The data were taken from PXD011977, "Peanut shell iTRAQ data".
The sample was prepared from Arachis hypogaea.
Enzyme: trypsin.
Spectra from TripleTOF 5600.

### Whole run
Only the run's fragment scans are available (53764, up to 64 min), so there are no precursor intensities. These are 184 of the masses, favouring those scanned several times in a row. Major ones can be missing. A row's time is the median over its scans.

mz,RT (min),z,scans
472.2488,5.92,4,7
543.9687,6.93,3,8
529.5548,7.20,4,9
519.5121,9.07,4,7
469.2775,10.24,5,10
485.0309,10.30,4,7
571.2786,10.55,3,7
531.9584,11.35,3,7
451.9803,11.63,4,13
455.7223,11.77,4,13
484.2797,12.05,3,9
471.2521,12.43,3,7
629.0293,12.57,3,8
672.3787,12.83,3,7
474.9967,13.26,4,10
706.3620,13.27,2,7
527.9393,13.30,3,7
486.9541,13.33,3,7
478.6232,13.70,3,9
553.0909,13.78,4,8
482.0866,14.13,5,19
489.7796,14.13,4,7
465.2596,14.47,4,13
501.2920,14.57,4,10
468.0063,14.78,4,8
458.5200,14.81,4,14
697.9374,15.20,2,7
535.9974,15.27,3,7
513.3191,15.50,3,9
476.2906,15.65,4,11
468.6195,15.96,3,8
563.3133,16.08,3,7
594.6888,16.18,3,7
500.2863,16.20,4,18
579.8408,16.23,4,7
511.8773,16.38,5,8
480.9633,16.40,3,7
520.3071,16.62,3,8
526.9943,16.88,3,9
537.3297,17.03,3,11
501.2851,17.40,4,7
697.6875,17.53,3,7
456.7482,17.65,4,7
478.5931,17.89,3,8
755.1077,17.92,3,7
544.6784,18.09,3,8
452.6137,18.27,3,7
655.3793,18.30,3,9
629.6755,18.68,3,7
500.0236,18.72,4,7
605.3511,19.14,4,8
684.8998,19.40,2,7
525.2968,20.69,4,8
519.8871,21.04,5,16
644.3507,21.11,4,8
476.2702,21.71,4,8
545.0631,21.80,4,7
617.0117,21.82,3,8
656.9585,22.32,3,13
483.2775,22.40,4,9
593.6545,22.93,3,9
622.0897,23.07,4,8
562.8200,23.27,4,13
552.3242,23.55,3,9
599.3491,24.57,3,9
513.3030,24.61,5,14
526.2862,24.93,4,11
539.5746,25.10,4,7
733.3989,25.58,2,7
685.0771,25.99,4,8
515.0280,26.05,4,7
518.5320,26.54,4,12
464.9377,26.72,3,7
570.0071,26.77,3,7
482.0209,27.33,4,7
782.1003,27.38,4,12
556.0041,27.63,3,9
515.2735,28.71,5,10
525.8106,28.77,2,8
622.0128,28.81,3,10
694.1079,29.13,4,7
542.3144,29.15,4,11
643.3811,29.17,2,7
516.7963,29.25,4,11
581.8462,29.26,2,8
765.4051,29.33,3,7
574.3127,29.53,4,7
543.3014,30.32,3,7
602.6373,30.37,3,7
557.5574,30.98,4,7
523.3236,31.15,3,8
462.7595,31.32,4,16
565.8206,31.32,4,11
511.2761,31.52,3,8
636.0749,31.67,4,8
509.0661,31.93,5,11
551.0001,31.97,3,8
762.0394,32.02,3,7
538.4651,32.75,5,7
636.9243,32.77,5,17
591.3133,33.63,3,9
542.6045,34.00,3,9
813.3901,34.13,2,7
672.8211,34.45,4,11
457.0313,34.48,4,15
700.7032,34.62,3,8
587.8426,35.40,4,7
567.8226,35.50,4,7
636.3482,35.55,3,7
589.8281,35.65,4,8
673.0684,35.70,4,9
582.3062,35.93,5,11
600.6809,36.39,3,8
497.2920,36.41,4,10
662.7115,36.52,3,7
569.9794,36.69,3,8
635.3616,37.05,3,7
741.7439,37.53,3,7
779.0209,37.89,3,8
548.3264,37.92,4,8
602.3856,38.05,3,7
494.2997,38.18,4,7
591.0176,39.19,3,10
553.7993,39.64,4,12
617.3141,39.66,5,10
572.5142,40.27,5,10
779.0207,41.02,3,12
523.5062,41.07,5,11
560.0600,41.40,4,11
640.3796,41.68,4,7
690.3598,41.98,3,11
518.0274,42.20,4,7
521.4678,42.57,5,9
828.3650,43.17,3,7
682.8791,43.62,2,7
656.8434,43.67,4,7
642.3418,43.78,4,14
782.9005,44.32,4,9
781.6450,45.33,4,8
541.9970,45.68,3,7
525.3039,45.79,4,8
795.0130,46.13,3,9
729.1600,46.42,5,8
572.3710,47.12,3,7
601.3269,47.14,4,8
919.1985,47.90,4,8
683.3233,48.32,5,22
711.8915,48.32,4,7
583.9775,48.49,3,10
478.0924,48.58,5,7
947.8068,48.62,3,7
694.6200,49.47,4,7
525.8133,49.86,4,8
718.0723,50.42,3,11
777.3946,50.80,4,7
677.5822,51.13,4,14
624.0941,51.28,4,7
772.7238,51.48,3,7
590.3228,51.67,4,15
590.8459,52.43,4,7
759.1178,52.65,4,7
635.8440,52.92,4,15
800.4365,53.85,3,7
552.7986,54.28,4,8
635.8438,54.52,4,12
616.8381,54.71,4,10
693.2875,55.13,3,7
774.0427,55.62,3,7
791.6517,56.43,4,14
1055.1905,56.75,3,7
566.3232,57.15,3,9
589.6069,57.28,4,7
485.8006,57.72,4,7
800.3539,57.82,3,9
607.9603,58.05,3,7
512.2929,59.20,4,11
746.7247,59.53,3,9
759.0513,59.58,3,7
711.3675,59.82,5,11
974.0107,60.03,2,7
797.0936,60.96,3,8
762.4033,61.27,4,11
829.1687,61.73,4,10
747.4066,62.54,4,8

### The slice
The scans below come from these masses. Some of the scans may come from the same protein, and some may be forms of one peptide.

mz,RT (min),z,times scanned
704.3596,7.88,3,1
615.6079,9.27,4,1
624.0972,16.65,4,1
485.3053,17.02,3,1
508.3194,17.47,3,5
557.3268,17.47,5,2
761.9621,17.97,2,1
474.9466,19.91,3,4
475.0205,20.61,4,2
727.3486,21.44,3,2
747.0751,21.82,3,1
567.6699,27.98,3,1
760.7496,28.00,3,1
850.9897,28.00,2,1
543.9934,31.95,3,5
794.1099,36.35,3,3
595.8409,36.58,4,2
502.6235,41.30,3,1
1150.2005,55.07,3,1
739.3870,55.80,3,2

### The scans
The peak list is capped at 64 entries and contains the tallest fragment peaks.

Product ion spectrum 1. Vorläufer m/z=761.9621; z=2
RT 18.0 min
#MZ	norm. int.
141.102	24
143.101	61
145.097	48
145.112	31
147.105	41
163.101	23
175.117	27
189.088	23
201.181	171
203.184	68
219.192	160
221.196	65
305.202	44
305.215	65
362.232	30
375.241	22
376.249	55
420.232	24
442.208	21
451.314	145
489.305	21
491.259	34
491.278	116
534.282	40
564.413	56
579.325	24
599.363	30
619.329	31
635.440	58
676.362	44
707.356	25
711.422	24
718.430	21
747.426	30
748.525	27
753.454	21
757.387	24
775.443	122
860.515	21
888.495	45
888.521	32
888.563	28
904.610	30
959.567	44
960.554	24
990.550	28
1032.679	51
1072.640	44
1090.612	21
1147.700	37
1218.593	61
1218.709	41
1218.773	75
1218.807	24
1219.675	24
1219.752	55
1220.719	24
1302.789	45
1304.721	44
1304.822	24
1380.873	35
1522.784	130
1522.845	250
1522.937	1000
Putative peptide: [iTRAQ8plex]-ADQGVLALK[iTRAQ8plex]
Match probability: 99%
Source protein: Eukaryotic translation initiation factor 3 subunit H (Ahy_Scaffold8g108563, A0A444WNH7)
Fragment matches: parent 1522.937, y1 451.314, b2 491.278, tag ion 305.215, y3 635.440, y2 564.413, b1 376.249, y7 1032.679, b8 1072.640, b4 676.362, y8 1147.700, b6 888.521, b3 619.329, y6 904.610, y4 748.525, a6 860.515, parent-NH3²⁺ 753.454

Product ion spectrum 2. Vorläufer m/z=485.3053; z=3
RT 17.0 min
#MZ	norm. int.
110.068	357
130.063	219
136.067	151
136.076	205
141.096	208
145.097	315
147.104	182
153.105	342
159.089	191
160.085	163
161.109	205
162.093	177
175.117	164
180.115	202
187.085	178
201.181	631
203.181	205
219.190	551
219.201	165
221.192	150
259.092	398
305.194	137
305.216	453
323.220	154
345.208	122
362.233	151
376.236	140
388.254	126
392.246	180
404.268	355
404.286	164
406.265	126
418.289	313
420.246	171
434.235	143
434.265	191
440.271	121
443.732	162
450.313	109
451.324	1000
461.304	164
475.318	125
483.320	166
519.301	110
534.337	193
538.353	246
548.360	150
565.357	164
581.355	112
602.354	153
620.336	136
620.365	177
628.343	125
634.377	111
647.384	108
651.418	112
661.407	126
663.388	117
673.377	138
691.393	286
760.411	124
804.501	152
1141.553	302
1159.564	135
Putative peptide: no reliable match

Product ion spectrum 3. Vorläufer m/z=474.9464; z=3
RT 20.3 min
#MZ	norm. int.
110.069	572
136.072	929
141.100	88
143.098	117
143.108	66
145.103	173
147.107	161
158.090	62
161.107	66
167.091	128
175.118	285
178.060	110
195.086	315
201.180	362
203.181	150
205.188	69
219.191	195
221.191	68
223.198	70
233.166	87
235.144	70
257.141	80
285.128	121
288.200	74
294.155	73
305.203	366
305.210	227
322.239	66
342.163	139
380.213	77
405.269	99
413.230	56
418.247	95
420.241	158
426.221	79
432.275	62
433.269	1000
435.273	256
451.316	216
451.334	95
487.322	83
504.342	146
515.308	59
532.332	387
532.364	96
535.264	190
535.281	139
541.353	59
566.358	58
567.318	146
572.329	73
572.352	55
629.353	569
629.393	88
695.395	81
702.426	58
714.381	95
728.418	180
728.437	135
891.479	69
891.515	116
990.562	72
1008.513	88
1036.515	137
Putative peptide: [iTRAQ8plex]-QVYVGHFLR
Match probability: 99%
Source protein: Polyadenylate-binding protein (Ahy_A06g030930, A0A445CXW8)
Fragment matches: b1 433.269, imm H 110.069, y5 629.353, b2 532.332, y1 175.118, y3 435.273, tag ion 305.210, y6 728.418, a2 504.342, a1 405.269, y3-NH3 418.247, b3 695.395, y2 288.200, int. VGH 294.155, y4 572.329, y8 990.562, y7 891.479, y1-NH3 158.090, b2-NH3 515.308

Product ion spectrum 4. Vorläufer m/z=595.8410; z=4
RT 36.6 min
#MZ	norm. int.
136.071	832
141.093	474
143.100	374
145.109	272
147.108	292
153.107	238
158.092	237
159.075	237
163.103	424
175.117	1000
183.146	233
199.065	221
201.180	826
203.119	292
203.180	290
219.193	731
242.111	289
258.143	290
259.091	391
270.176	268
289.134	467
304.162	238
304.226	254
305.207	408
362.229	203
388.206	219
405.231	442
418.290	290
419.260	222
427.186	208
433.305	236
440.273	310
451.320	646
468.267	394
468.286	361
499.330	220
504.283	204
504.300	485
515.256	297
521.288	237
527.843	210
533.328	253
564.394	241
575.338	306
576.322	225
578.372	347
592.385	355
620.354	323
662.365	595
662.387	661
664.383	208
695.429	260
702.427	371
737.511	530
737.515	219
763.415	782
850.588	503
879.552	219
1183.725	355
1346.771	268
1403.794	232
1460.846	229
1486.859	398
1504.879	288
Putative peptide: [iTRAQ8plex]-K[iTRAQ8plex]IFGEYGTITSAVVMR
Match probability: 99%
Source protein: Polyadenylate-binding protein (Ahy_A06g030930, A0A445CXW8)
Fragment matches: y1 175.117, y7 763.415, y6 662.365, b1 737.511, b2 850.588, y4 504.300, y2-NH3 289.134, y3 405.231, b8-H2O 1486.859, b5 1183.725, y5 575.338, y3²⁺ 203.119, int. SAV 258.143, b8 1504.879, b6 1346.771, y1-NH3 158.092, b7 1403.794, b3²⁺ 499.330, y3-NH3 388.206, b4²⁺ 527.843

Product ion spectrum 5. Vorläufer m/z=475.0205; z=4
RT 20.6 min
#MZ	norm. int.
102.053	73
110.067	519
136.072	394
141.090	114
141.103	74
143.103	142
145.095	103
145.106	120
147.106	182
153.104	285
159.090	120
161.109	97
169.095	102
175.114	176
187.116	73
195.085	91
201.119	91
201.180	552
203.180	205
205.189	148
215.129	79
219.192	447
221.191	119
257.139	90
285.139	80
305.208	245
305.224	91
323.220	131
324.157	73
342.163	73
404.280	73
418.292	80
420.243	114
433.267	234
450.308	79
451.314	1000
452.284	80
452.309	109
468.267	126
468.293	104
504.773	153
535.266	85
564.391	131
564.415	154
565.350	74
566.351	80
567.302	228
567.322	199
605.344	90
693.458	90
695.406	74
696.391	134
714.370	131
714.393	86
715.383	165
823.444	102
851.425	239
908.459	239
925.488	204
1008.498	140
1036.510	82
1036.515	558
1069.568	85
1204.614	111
Putative peptide: no peptide assigned

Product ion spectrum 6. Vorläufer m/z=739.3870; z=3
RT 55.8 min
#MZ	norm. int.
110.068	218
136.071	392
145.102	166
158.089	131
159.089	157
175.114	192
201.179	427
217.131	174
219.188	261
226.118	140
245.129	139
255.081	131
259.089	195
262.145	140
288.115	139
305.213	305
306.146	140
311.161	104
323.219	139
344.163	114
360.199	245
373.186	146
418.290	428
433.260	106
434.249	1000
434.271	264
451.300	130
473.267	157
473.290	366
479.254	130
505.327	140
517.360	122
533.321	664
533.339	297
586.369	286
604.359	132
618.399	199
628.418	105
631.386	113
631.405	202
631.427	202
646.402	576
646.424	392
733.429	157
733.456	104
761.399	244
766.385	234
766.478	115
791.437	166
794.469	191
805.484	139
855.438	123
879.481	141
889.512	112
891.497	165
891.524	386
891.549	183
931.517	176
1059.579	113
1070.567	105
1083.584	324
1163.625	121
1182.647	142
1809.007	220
Putative peptide: [iTRAQ8plex]-LVNYFESQGISAELWR
Match probability: 90%
Source protein: Thymidylate kinase (Ahy_A08g040258, A0A445BZD7)
Fragment matches: b1 418.290, tag ion 305.213, y6 761.399, b3 631.405, b4 794.469, y8 931.517, imm W 159.089, b2 517.360, a4 766.478, y9 1059.579, b6 1070.567

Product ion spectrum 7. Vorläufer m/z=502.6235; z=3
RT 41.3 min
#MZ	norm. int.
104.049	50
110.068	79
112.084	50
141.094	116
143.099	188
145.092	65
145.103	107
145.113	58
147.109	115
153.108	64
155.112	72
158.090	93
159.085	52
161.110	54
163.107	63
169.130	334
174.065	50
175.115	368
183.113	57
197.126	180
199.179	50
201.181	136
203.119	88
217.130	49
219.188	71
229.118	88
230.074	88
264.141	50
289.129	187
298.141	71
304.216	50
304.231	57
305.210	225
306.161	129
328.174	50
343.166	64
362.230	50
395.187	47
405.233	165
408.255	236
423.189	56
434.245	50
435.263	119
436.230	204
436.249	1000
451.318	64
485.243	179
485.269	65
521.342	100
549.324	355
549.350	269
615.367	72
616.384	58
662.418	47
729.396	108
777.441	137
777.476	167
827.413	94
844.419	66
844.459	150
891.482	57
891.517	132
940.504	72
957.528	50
Putative peptide: [iTRAQ8plex]-MILDNLPVMR
Match probability: 99%
Source protein: Transmembrane 9 superfamily member (Ahy_A03g015095, A0A445DZP6)
Fragment matches: b1 436.249, y1 175.115, b2 549.324, a1 408.255, tag ion 305.210, y2-NH3 289.129, y4-NH3 485.243, y3 405.233, b4 777.441, y2 306.161, y6 729.396, a2 521.342, y7-NH3 827.413, y1-NH3 158.090, y3²⁺ 203.119, y8-NH3 940.504, y5 615.367, y7 844.419, b5 891.482, y8 957.528, b3 662.418

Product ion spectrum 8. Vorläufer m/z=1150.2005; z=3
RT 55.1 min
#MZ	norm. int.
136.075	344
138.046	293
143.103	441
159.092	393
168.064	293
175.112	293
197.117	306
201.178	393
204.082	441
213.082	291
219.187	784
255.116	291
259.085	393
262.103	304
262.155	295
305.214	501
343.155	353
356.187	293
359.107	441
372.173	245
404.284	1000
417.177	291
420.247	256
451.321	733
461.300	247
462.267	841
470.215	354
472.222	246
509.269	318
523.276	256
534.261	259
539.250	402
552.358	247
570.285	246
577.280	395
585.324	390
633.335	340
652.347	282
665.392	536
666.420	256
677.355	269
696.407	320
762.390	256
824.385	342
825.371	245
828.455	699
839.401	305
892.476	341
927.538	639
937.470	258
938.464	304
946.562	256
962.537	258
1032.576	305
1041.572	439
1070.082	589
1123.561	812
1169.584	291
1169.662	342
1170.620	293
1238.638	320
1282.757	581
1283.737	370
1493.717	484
Putative peptide: [iTRAQ8plex]-VFNYVNQLC[Carbamidomethyl]ESLPSPSGESVISC[Carbamidomethyl]DSLSR
Match probability: 90%
Source protein: Aspartic proteinase (Ahy_B06g080879, A0A444YJE1)
Fragment matches: b1 404.284, y4 462.267, y10 1123.561, b4 828.455, b5 927.538, b3 665.392, tag ion 305.214, y14 1493.717, b6 1041.572, imm Y 136.075, y16²⁺ 839.401, y2 262.155

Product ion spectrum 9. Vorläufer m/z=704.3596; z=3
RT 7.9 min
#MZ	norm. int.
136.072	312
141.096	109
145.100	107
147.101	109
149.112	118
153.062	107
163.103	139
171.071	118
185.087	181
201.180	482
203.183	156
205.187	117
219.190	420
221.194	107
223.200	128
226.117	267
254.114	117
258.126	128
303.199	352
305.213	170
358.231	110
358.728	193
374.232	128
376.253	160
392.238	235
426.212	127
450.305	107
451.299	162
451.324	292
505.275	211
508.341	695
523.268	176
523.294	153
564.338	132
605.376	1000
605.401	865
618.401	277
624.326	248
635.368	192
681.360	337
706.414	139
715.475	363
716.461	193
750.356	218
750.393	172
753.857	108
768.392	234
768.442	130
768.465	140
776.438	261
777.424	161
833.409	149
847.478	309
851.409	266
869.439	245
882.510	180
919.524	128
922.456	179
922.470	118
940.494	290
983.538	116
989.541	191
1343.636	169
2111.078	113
Putative peptide: [iTRAQ8plex]-SMTGSTASTTNYPGK[iTRAQ8plex]
Match probability: 99%
Source protein: Phosphoglycerate mutase-like protein (Ahy_A03g011783, A0A445DRQ5)
Fragment matches: y3 605.401, y2 508.341, y3²⁺ 303.199, b4 681.360, y1 451.324, b7 940.494, b6-H2O 851.409, b3 624.326, b6 869.439, b1 392.238, b5 768.392, b2-H2O 505.275, y5 882.510, b7-H2O 922.456, b5-H2O 750.393, tag ion 305.213, b11 1343.636, b2 523.294, y4 768.465, y6 983.538

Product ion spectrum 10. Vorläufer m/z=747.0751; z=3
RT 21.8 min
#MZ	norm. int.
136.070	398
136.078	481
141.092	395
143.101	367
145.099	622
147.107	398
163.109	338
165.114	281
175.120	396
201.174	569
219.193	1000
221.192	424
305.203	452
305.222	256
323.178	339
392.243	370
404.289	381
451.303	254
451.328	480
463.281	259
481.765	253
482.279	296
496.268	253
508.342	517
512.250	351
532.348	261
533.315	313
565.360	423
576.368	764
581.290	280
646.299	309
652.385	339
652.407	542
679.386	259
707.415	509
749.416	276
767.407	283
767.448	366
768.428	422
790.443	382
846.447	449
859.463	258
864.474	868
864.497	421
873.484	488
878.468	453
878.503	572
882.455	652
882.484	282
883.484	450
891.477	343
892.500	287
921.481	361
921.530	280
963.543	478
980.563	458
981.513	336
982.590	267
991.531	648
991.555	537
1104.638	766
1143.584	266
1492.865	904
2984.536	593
Putative peptide: [iTRAQ8plex]-VESGSNLLITGPN[Deamidated]GSGK[iTRAQ8plex]
Match probability: 98%
Source protein: ABC transporter D family member (Ahy_B10g101985, A0A444X104)
Fragment matches: y6 864.474, b8 1104.638, b7 991.531, y2 508.342, a7 963.543, b6 878.468, y6-H2O 846.447, y7 921.481, y4 652.385, b2 533.315, y5 767.407, y5-H2O 749.416

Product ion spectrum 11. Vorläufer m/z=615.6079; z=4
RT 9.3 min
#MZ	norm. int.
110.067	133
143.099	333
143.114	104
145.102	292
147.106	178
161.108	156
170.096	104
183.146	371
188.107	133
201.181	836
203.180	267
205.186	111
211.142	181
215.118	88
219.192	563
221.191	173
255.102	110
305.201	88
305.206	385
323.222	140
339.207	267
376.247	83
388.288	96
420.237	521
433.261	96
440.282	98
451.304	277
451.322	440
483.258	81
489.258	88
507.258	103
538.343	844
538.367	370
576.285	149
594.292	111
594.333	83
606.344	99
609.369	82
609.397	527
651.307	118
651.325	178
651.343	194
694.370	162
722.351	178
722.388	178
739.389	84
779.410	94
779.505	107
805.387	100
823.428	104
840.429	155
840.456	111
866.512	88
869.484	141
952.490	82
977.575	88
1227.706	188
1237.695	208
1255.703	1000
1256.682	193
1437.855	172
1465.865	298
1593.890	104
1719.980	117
Putative peptide: [iTRAQ8plex]-DSSGATK[iTRAQ8plex]PIQSGLASK[iTRAQ8plex]
Match probability: 99%
Source protein: Amine oxidase (Ahy_B03g068718, A0A445AAM6)
Fragment matches: b7 1255.703, y2 538.343, y3 609.397, b1 420.237, y1 451.322, b9 1465.865, b7-H2O 1237.695, a7 1227.706, b5 722.351, b4 651.325, a9 1437.855, a5 694.370, b3-H2O 576.285, b12²⁺ 869.484, b12-H2O 1719.980, b3 594.292, y5 779.505, b10 1593.890, b6-H2O 805.387, y3²⁺ 305.201, b2-H2O 489.258, y6 866.512, y7-NH3 977.575, int. PIQSG 483.258

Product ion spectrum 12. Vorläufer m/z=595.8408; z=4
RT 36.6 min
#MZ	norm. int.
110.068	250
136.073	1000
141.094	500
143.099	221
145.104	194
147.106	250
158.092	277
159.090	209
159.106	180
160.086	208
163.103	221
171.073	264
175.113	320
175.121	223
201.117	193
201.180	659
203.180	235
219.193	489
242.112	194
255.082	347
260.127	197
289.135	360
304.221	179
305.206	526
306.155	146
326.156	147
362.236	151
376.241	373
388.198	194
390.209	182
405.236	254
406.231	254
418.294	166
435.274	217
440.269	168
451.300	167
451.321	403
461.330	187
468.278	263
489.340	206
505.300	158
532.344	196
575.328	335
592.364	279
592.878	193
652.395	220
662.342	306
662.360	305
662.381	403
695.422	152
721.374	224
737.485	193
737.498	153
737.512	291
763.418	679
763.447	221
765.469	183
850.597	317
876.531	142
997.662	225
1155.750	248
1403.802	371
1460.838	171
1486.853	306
Same precursor as scan 4 and at about the same time. The peaks in common include that scan's b1, b2, b7, y1, y3, y5, y6 and y7.
Putative peptide: [iTRAQ8plex]-K[iTRAQ8plex]IFGEYGTITSAVVMR
Match probability: 99%
Source protein: Polyadenylate-binding protein (Ahy_A06g030930, A0A445CXW8)
Fragment matches: y7 763.418, b7 1403.802, y2-NH3 289.135, y5 575.328, b2 850.597, b8-H2O 1486.853, y6 662.360, b1 737.512, b5²⁺ 592.364, y1-NH3 158.092, y3 405.236, b3 997.662, y1 175.121, y3-NH3 388.198, y2 306.155

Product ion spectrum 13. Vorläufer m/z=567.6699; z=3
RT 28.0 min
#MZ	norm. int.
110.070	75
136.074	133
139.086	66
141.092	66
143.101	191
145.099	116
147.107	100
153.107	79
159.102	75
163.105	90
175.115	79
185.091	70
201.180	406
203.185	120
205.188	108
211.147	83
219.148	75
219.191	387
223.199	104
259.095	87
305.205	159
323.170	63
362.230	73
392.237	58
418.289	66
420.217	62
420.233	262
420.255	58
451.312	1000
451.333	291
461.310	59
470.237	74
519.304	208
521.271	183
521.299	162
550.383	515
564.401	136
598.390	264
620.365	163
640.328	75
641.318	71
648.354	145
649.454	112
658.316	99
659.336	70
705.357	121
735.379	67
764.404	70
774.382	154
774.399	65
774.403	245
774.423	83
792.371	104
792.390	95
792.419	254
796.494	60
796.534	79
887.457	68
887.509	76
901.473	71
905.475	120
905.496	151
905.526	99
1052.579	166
Putative peptide: [iTRAQ8plex]-DVEGSLFVVK[iTRAQ8plex]
Match probability: 99%
Source protein: mRNA-decapping enzyme-like protein (Ahy_A08g039526, A0A445BX13)
Fragment matches: y1 451.312, y2 550.383, b1 420.233, b2 519.304, a3 620.365, b6 905.496, b3 648.354, b4 705.357, y3 649.454, b5 792.390, y4 796.534, a5 764.404, b6-H2O 887.457, b5-H2O 774.399, a1 392.237

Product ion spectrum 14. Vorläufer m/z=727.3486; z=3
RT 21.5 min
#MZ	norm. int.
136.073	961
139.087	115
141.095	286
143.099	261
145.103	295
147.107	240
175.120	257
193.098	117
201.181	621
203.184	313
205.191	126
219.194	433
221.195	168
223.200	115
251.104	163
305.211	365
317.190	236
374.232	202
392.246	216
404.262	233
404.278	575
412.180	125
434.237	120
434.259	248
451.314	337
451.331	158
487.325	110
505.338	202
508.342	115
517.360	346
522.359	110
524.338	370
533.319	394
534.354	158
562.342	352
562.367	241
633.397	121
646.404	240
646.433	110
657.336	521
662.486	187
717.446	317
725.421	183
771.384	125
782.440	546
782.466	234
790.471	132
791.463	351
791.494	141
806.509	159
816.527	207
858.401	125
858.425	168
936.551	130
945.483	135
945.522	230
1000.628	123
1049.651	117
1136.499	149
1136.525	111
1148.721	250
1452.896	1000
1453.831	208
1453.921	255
Putative peptide: [iTRAQ8plex]-SLGYGYVN[Deamidated]YSNPQDAAR
Match probability: 95%
Source protein: Polyadenylate-binding protein (Ahy_A06g030930, A0A445CXW8)
Fragment matches: b5 782.440, y6 657.336, tag ion 305.211, b3 562.342, y1 175.120, y3 317.190, b1 392.246, b2 505.338, b4 725.421, a3 534.354, y10 1136.499, b6 945.483, y8 858.401, y7 771.384, b2-H2O 487.325

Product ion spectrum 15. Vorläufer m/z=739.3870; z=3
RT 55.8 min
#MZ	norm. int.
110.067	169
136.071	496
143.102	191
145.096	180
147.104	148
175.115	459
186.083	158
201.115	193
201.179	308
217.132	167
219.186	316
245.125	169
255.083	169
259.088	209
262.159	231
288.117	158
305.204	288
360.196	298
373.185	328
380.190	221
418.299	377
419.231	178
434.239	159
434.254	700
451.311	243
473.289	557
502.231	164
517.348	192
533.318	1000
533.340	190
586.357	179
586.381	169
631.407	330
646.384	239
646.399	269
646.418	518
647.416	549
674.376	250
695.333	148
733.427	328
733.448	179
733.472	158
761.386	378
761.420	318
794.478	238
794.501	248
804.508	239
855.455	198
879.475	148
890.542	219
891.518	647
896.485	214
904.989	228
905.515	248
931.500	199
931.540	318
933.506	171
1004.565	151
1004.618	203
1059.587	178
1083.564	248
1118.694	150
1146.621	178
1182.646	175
Same precursor as scan 6 and at about the same time. The peaks in common include scan 6's b1, b3, b4, y6 and y8.
Putative peptide: [iTRAQ8plex]-LVNYFESQGISAELWR
Match probability: 90%
Source protein: Thymidylate kinase (Ahy_A08g040258, A0A445BZD7)
Fragment matches: y6 761.386, b1 418.299, b3 631.407, b4 794.478, y8 931.500

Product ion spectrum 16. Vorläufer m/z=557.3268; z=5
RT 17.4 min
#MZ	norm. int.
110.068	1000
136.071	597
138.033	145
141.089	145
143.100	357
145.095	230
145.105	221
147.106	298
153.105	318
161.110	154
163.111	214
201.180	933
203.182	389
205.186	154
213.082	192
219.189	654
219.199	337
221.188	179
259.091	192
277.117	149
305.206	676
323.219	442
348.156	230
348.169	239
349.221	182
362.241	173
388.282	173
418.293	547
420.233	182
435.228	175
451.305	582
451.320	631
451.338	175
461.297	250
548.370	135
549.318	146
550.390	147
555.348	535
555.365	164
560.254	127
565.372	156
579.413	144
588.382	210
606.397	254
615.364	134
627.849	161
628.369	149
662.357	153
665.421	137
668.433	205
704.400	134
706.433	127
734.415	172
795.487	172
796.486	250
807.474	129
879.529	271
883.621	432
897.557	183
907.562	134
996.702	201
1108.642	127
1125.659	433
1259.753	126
Putative peptide: [iTRAQ8plex]-IHLQTLDESTENTIK[iTRAQ8plex]K[iTRAQ8plex]
Match probability: 99%
Source protein: Endoplasmic reticulum vesicle transporter C-terminal domain-containing protein (Ahy_A07g030993, A0A445C2I0)
Fragment matches: imm H 110.068, y1 451.320, b1 418.293, b2 555.348, b7 1125.659, y2 883.621, b5-H2O 879.529, y5²⁺ 606.397, b4 796.486, b3 668.433, y3 996.702, b5 897.557, b8²⁺ 627.849, b9-H2O²⁺ 662.357, b7-NH3 1108.642

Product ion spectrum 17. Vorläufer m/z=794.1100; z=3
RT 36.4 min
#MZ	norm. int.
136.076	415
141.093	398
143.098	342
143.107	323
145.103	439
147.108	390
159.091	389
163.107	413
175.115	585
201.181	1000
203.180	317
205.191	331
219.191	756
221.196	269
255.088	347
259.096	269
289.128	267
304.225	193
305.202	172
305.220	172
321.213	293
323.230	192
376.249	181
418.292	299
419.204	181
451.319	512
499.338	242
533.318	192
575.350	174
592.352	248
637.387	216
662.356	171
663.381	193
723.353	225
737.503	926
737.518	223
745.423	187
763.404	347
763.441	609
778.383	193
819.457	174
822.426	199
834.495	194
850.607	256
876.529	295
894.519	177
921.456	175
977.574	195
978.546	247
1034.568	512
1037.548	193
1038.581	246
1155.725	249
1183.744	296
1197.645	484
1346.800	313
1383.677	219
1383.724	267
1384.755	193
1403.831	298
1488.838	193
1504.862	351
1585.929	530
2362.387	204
The same neutral mass as scan 12, in a different charge state and at about the same time. Shared peaks include that scan's b1, b2, b7, y1, y6 and y7.
Putative peptide: [iTRAQ8plex]-K[iTRAQ8plex]IFGEYGTITSAVVMR
Match probability: 99%
Source protein: Polyadenylate-binding protein (Ahy_A06g030930, A0A445CXW8)
Fragment matches: y1 175.115, y10 1034.568, y11 1197.645, imm Y 136.076, b8 1504.862, y7 763.404, b6 1346.800, b7 1403.831, b5 1183.744, y2-NH3 289.128, b2 850.607, b3²⁺ 499.338, b1 737.518, y13 1383.677, y15²⁺ 822.426, b11-H2O²⁺ 894.519, y6 662.356

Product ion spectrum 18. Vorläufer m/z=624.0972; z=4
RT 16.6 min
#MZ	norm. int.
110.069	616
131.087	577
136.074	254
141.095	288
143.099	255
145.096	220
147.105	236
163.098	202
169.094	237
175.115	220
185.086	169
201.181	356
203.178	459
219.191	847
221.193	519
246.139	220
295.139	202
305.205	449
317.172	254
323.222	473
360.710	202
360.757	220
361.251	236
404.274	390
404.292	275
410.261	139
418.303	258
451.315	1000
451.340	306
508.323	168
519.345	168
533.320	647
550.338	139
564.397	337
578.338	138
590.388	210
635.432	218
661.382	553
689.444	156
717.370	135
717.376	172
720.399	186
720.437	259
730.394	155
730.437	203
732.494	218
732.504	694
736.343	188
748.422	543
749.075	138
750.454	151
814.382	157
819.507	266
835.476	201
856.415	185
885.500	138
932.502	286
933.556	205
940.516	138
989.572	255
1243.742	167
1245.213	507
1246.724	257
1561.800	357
Putative peptide: [iTRAQ8plex]-VEQSPSQSTQNALSPALK[iTRAQ8plex]
Match probability: 99%
Source protein: Tudor domain-containing protein (Ahy_A06g030547, A0A445CWL1)
Fragment matches: y1 451.315, b2 533.320, b3 661.382, b4 748.422, b1 404.274, b12 1561.800, y2 564.397, b6 932.502, y5 819.507, y4 732.494, y3 635.432, b4-H2O 730.394, y8-H2O²⁺ 550.338, y5²⁺ 410.261

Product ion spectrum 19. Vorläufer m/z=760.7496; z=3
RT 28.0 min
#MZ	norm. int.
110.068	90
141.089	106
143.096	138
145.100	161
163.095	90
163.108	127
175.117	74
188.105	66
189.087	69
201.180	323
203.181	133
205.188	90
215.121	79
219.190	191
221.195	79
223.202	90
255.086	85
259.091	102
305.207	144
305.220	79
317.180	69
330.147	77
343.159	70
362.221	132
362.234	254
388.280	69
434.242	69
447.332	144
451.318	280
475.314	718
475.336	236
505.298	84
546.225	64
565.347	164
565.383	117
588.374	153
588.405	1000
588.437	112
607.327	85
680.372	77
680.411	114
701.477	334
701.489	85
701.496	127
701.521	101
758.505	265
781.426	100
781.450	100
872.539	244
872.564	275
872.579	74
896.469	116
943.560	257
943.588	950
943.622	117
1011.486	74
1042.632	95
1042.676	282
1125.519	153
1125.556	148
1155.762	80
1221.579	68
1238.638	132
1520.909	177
Putative peptide: [iTRAQ8plex]-GILIGNAVINDDTDNK[iTRAQ8plex]
Match probability: 99%
Source protein: Carboxypeptidase (Ahy_A03g016013, A0A445E1T5)
Fragment matches: b3 588.405, b7 943.588, b2 475.314, b8 1042.676, y1 451.318, b5 758.505, b1 362.234, b6 872.539, y7 1125.519, y8 1238.638, y5 896.469, y4 781.426, b4 701.489, b9 1155.762, y6 1011.486, int. IND 343.159, y8-NH3 1221.579

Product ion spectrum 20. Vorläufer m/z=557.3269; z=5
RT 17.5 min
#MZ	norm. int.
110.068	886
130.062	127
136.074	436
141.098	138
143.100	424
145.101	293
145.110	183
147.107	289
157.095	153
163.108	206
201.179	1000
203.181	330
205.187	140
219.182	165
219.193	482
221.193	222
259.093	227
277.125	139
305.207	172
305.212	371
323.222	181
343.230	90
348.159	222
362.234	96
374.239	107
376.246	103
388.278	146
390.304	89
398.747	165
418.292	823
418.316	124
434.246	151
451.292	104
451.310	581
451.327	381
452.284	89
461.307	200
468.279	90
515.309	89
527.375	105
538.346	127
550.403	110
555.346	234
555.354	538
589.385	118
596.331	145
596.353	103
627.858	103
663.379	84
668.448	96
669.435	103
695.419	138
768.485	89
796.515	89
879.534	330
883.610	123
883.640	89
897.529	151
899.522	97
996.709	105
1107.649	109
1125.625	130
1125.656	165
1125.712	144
The same precursor as scan 16 and at about the same time. Recurring here: that scan's b1, b2, b3, b7, b8²⁺, y1, y2 and y3.
Putative peptide: [iTRAQ8plex]-IHLQTLDESTENTIK[iTRAQ8plex]K[iTRAQ8plex]
Match probability: 99%
Source protein: Endoplasmic reticulum vesicle transporter C-terminal domain-containing protein (Ahy_A07g030993, A0A445C2I0)
Fragment matches: imm H 110.068, b1 418.292, y1 451.310, b2 555.354, tag ion 305.212, b5-H2O 879.534, b4²⁺ 398.747, b7 1125.656, b5 897.529, y2 883.610, b7-H2O 1107.649, y3 996.709, b8²⁺ 627.858, b3 668.448, a1 390.304

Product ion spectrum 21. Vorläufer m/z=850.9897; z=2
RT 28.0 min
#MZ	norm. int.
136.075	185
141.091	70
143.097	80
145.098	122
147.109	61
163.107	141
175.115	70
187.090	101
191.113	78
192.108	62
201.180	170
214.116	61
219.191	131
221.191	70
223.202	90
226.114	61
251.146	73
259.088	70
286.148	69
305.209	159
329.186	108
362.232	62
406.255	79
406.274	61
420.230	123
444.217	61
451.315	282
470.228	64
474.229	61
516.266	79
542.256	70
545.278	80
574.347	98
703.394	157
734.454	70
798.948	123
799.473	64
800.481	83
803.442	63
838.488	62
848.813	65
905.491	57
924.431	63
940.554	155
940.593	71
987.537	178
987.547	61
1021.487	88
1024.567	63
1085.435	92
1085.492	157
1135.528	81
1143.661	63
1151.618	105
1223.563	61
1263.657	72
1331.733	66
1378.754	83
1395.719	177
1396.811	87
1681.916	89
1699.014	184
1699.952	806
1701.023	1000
Putative peptide: [iTRAQ8plex]-DVEGSLFVVK[iTRAQ8plex]
Match probability: 70%
Alternatives: [iTRAQ8plex]-TITSVGC[Carbamidomethyl]K[iTRAQ8plex]AR [5%]; something unlisted [25%]
Source protein: mRNA-decapping enzyme-like protein (Ahy_A08g039526, A0A445BX13), if the peptide is right
Fragment matches under the best match: y1 451.315, b8 1151.618, b6 905.491

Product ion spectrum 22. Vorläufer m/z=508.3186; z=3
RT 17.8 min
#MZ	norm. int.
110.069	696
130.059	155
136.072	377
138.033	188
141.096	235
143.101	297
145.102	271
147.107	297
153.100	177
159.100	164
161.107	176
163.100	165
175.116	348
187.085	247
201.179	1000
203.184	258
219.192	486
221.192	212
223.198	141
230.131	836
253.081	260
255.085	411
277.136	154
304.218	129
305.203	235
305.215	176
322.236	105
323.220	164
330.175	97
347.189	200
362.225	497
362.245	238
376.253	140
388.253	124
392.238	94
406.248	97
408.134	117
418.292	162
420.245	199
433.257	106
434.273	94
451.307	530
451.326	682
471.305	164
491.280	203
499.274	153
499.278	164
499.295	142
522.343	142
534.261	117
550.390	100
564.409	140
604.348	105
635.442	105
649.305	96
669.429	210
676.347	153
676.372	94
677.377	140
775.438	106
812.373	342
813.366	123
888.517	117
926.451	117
Same neutral mass as scan 1, in a different charge state and at about the same time. Shared peaks include scan 1's b1, b2, b4, b6, y1, y2 and y3.
Putative peptide: [iTRAQ8plex]-ADQGVLALK[iTRAQ8plex]
Match probability: 85%
Alternatives: something unlisted [15%]
Source protein: Eukaryotic translation initiation factor 3 subunit H (Ahy_Scaffold8g108563, A0A444WNH7)
Fragment matches: y1 451.326, b2 491.280, tag ion 305.215, b4 676.347, y2 564.409, b1 376.253, b6 888.517, b5 775.438, y3 635.442

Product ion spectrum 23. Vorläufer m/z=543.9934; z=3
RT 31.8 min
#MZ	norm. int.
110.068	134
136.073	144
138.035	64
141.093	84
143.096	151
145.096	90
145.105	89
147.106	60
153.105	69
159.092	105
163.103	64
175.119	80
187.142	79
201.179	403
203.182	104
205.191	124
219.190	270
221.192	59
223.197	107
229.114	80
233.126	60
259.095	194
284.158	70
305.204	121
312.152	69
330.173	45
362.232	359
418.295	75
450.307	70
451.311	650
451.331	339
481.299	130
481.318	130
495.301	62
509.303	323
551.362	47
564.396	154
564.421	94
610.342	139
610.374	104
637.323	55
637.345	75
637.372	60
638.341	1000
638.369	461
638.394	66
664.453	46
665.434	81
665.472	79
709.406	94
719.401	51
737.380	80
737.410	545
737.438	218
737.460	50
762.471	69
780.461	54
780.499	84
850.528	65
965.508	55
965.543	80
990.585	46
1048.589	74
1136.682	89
Putative peptide: [iTRAQ8plex]-GFEVIDTIK[iTRAQ8plex]
Match probability: 99%
Source protein: Cationic peroxidase 1 (PNC1, P22195)
Fragment matches: b3 638.341, y1 451.311, b4 737.410, b1 362.232, b2 509.303, y2 564.396, a3 610.342, a2 481.299, y3 665.434, y4-H2O 762.471, b6 965.508, y4 780.461, b4-H2O 719.401

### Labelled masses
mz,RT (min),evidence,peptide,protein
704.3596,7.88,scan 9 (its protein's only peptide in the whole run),[iTRAQ8plex]-SMTGSTASTTNYPGK[iTRAQ8plex],Phosphoglycerate mutase-like protein (A0A445DRQ5) (rests on one peptide)
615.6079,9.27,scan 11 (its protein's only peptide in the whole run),[iTRAQ8plex]-DSSGATK[iTRAQ8plex]PIQSGLASK[iTRAQ8plex],Amine oxidase (A0A445AAM6) (rests on one peptide)
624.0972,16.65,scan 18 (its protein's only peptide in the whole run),[iTRAQ8plex]-VEQSPSQSTQNALSPALK[iTRAQ8plex],Tudor domain-containing protein (A0A445CWL1) (rests on one peptide)
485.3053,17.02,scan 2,no label,-
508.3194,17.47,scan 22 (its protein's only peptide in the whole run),[iTRAQ8plex]-ADQGVLALK[iTRAQ8plex],Eukaryotic translation initiation factor 3 subunit H (A0A444WNH7) (rests on one peptide)
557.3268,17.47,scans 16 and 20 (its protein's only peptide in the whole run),[iTRAQ8plex]-IHLQTLDESTENTIK[iTRAQ8plex]K[iTRAQ8plex],Endoplasmic reticulum vesicle transporter C-terminal domain-containing protein (A0A445C2I0) (rests on one peptide)
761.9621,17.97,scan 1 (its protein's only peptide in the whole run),[iTRAQ8plex]-ADQGVLALK[iTRAQ8plex],Eukaryotic translation initiation factor 3 subunit H (A0A444WNH7) (rests on one peptide)
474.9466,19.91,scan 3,[iTRAQ8plex]-QVYVGHFLR,Polyadenylate-binding protein (A0A445CXW8)
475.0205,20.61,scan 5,no label,-
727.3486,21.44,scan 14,[iTRAQ8plex]-SLGYGYVN[Deamidated]YSNPQDAAR,Polyadenylate-binding protein (A0A445CXW8)
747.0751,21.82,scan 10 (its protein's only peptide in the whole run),[iTRAQ8plex]-VESGSNLLITGPN[Deamidated]GSGK[iTRAQ8plex],ABC transporter D family member (A0A444X104) (rests on one peptide)
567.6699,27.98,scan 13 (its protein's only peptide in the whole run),[iTRAQ8plex]-DVEGSLFVVK[iTRAQ8plex],mRNA-decapping enzyme-like protein (A0A445BX13) (rests on one peptide)
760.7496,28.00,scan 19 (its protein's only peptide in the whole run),[iTRAQ8plex]-GILIGNAVINDDTDNK[iTRAQ8plex],Carboxypeptidase (A0A445E1T5) (rests on one peptide)
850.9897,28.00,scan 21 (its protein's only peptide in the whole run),[iTRAQ8plex]-DVEGSLFVVK[iTRAQ8plex] (uncertain),"mRNA-decapping enzyme-like protein (A0A445BX13), if the peptide is right (rests on one peptide)"
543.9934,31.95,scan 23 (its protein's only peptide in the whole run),[iTRAQ8plex]-GFEVIDTIK[iTRAQ8plex],PNC1 (rests on one peptide)
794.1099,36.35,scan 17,[iTRAQ8plex]-K[iTRAQ8plex]IFGEYGTITSAVVMR,Polyadenylate-binding protein (A0A445CXW8)
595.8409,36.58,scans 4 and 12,[iTRAQ8plex]-K[iTRAQ8plex]IFGEYGTITSAVVMR,Polyadenylate-binding protein (A0A445CXW8)
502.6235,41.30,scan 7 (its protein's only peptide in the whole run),[iTRAQ8plex]-MILDNLPVMR,Transmembrane 9 superfamily member (A0A445DZP6) (rests on one peptide)
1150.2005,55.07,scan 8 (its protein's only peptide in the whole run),[iTRAQ8plex]-VFNYVNQLC[Carbamidomethyl]ESLPSPSGESVISC[Carbamidomethyl]DSLSR,Aspartic proteinase (A0A444YJE1) (rests on one peptide)
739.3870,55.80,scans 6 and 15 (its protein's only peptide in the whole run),[iTRAQ8plex]-LVNYFESQGISAELWR,Thymidylate kinase (A0A445BZD7) (rests on one peptide)

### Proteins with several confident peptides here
- Scans 3, 4, 12, 14 and 17: 3 peptides of Polyadenylate-binding protein (Ahy_A06g030930, A0A445CXW8). These scans cover residues 82-98, 199-207 and 239-254 of its 659 residues.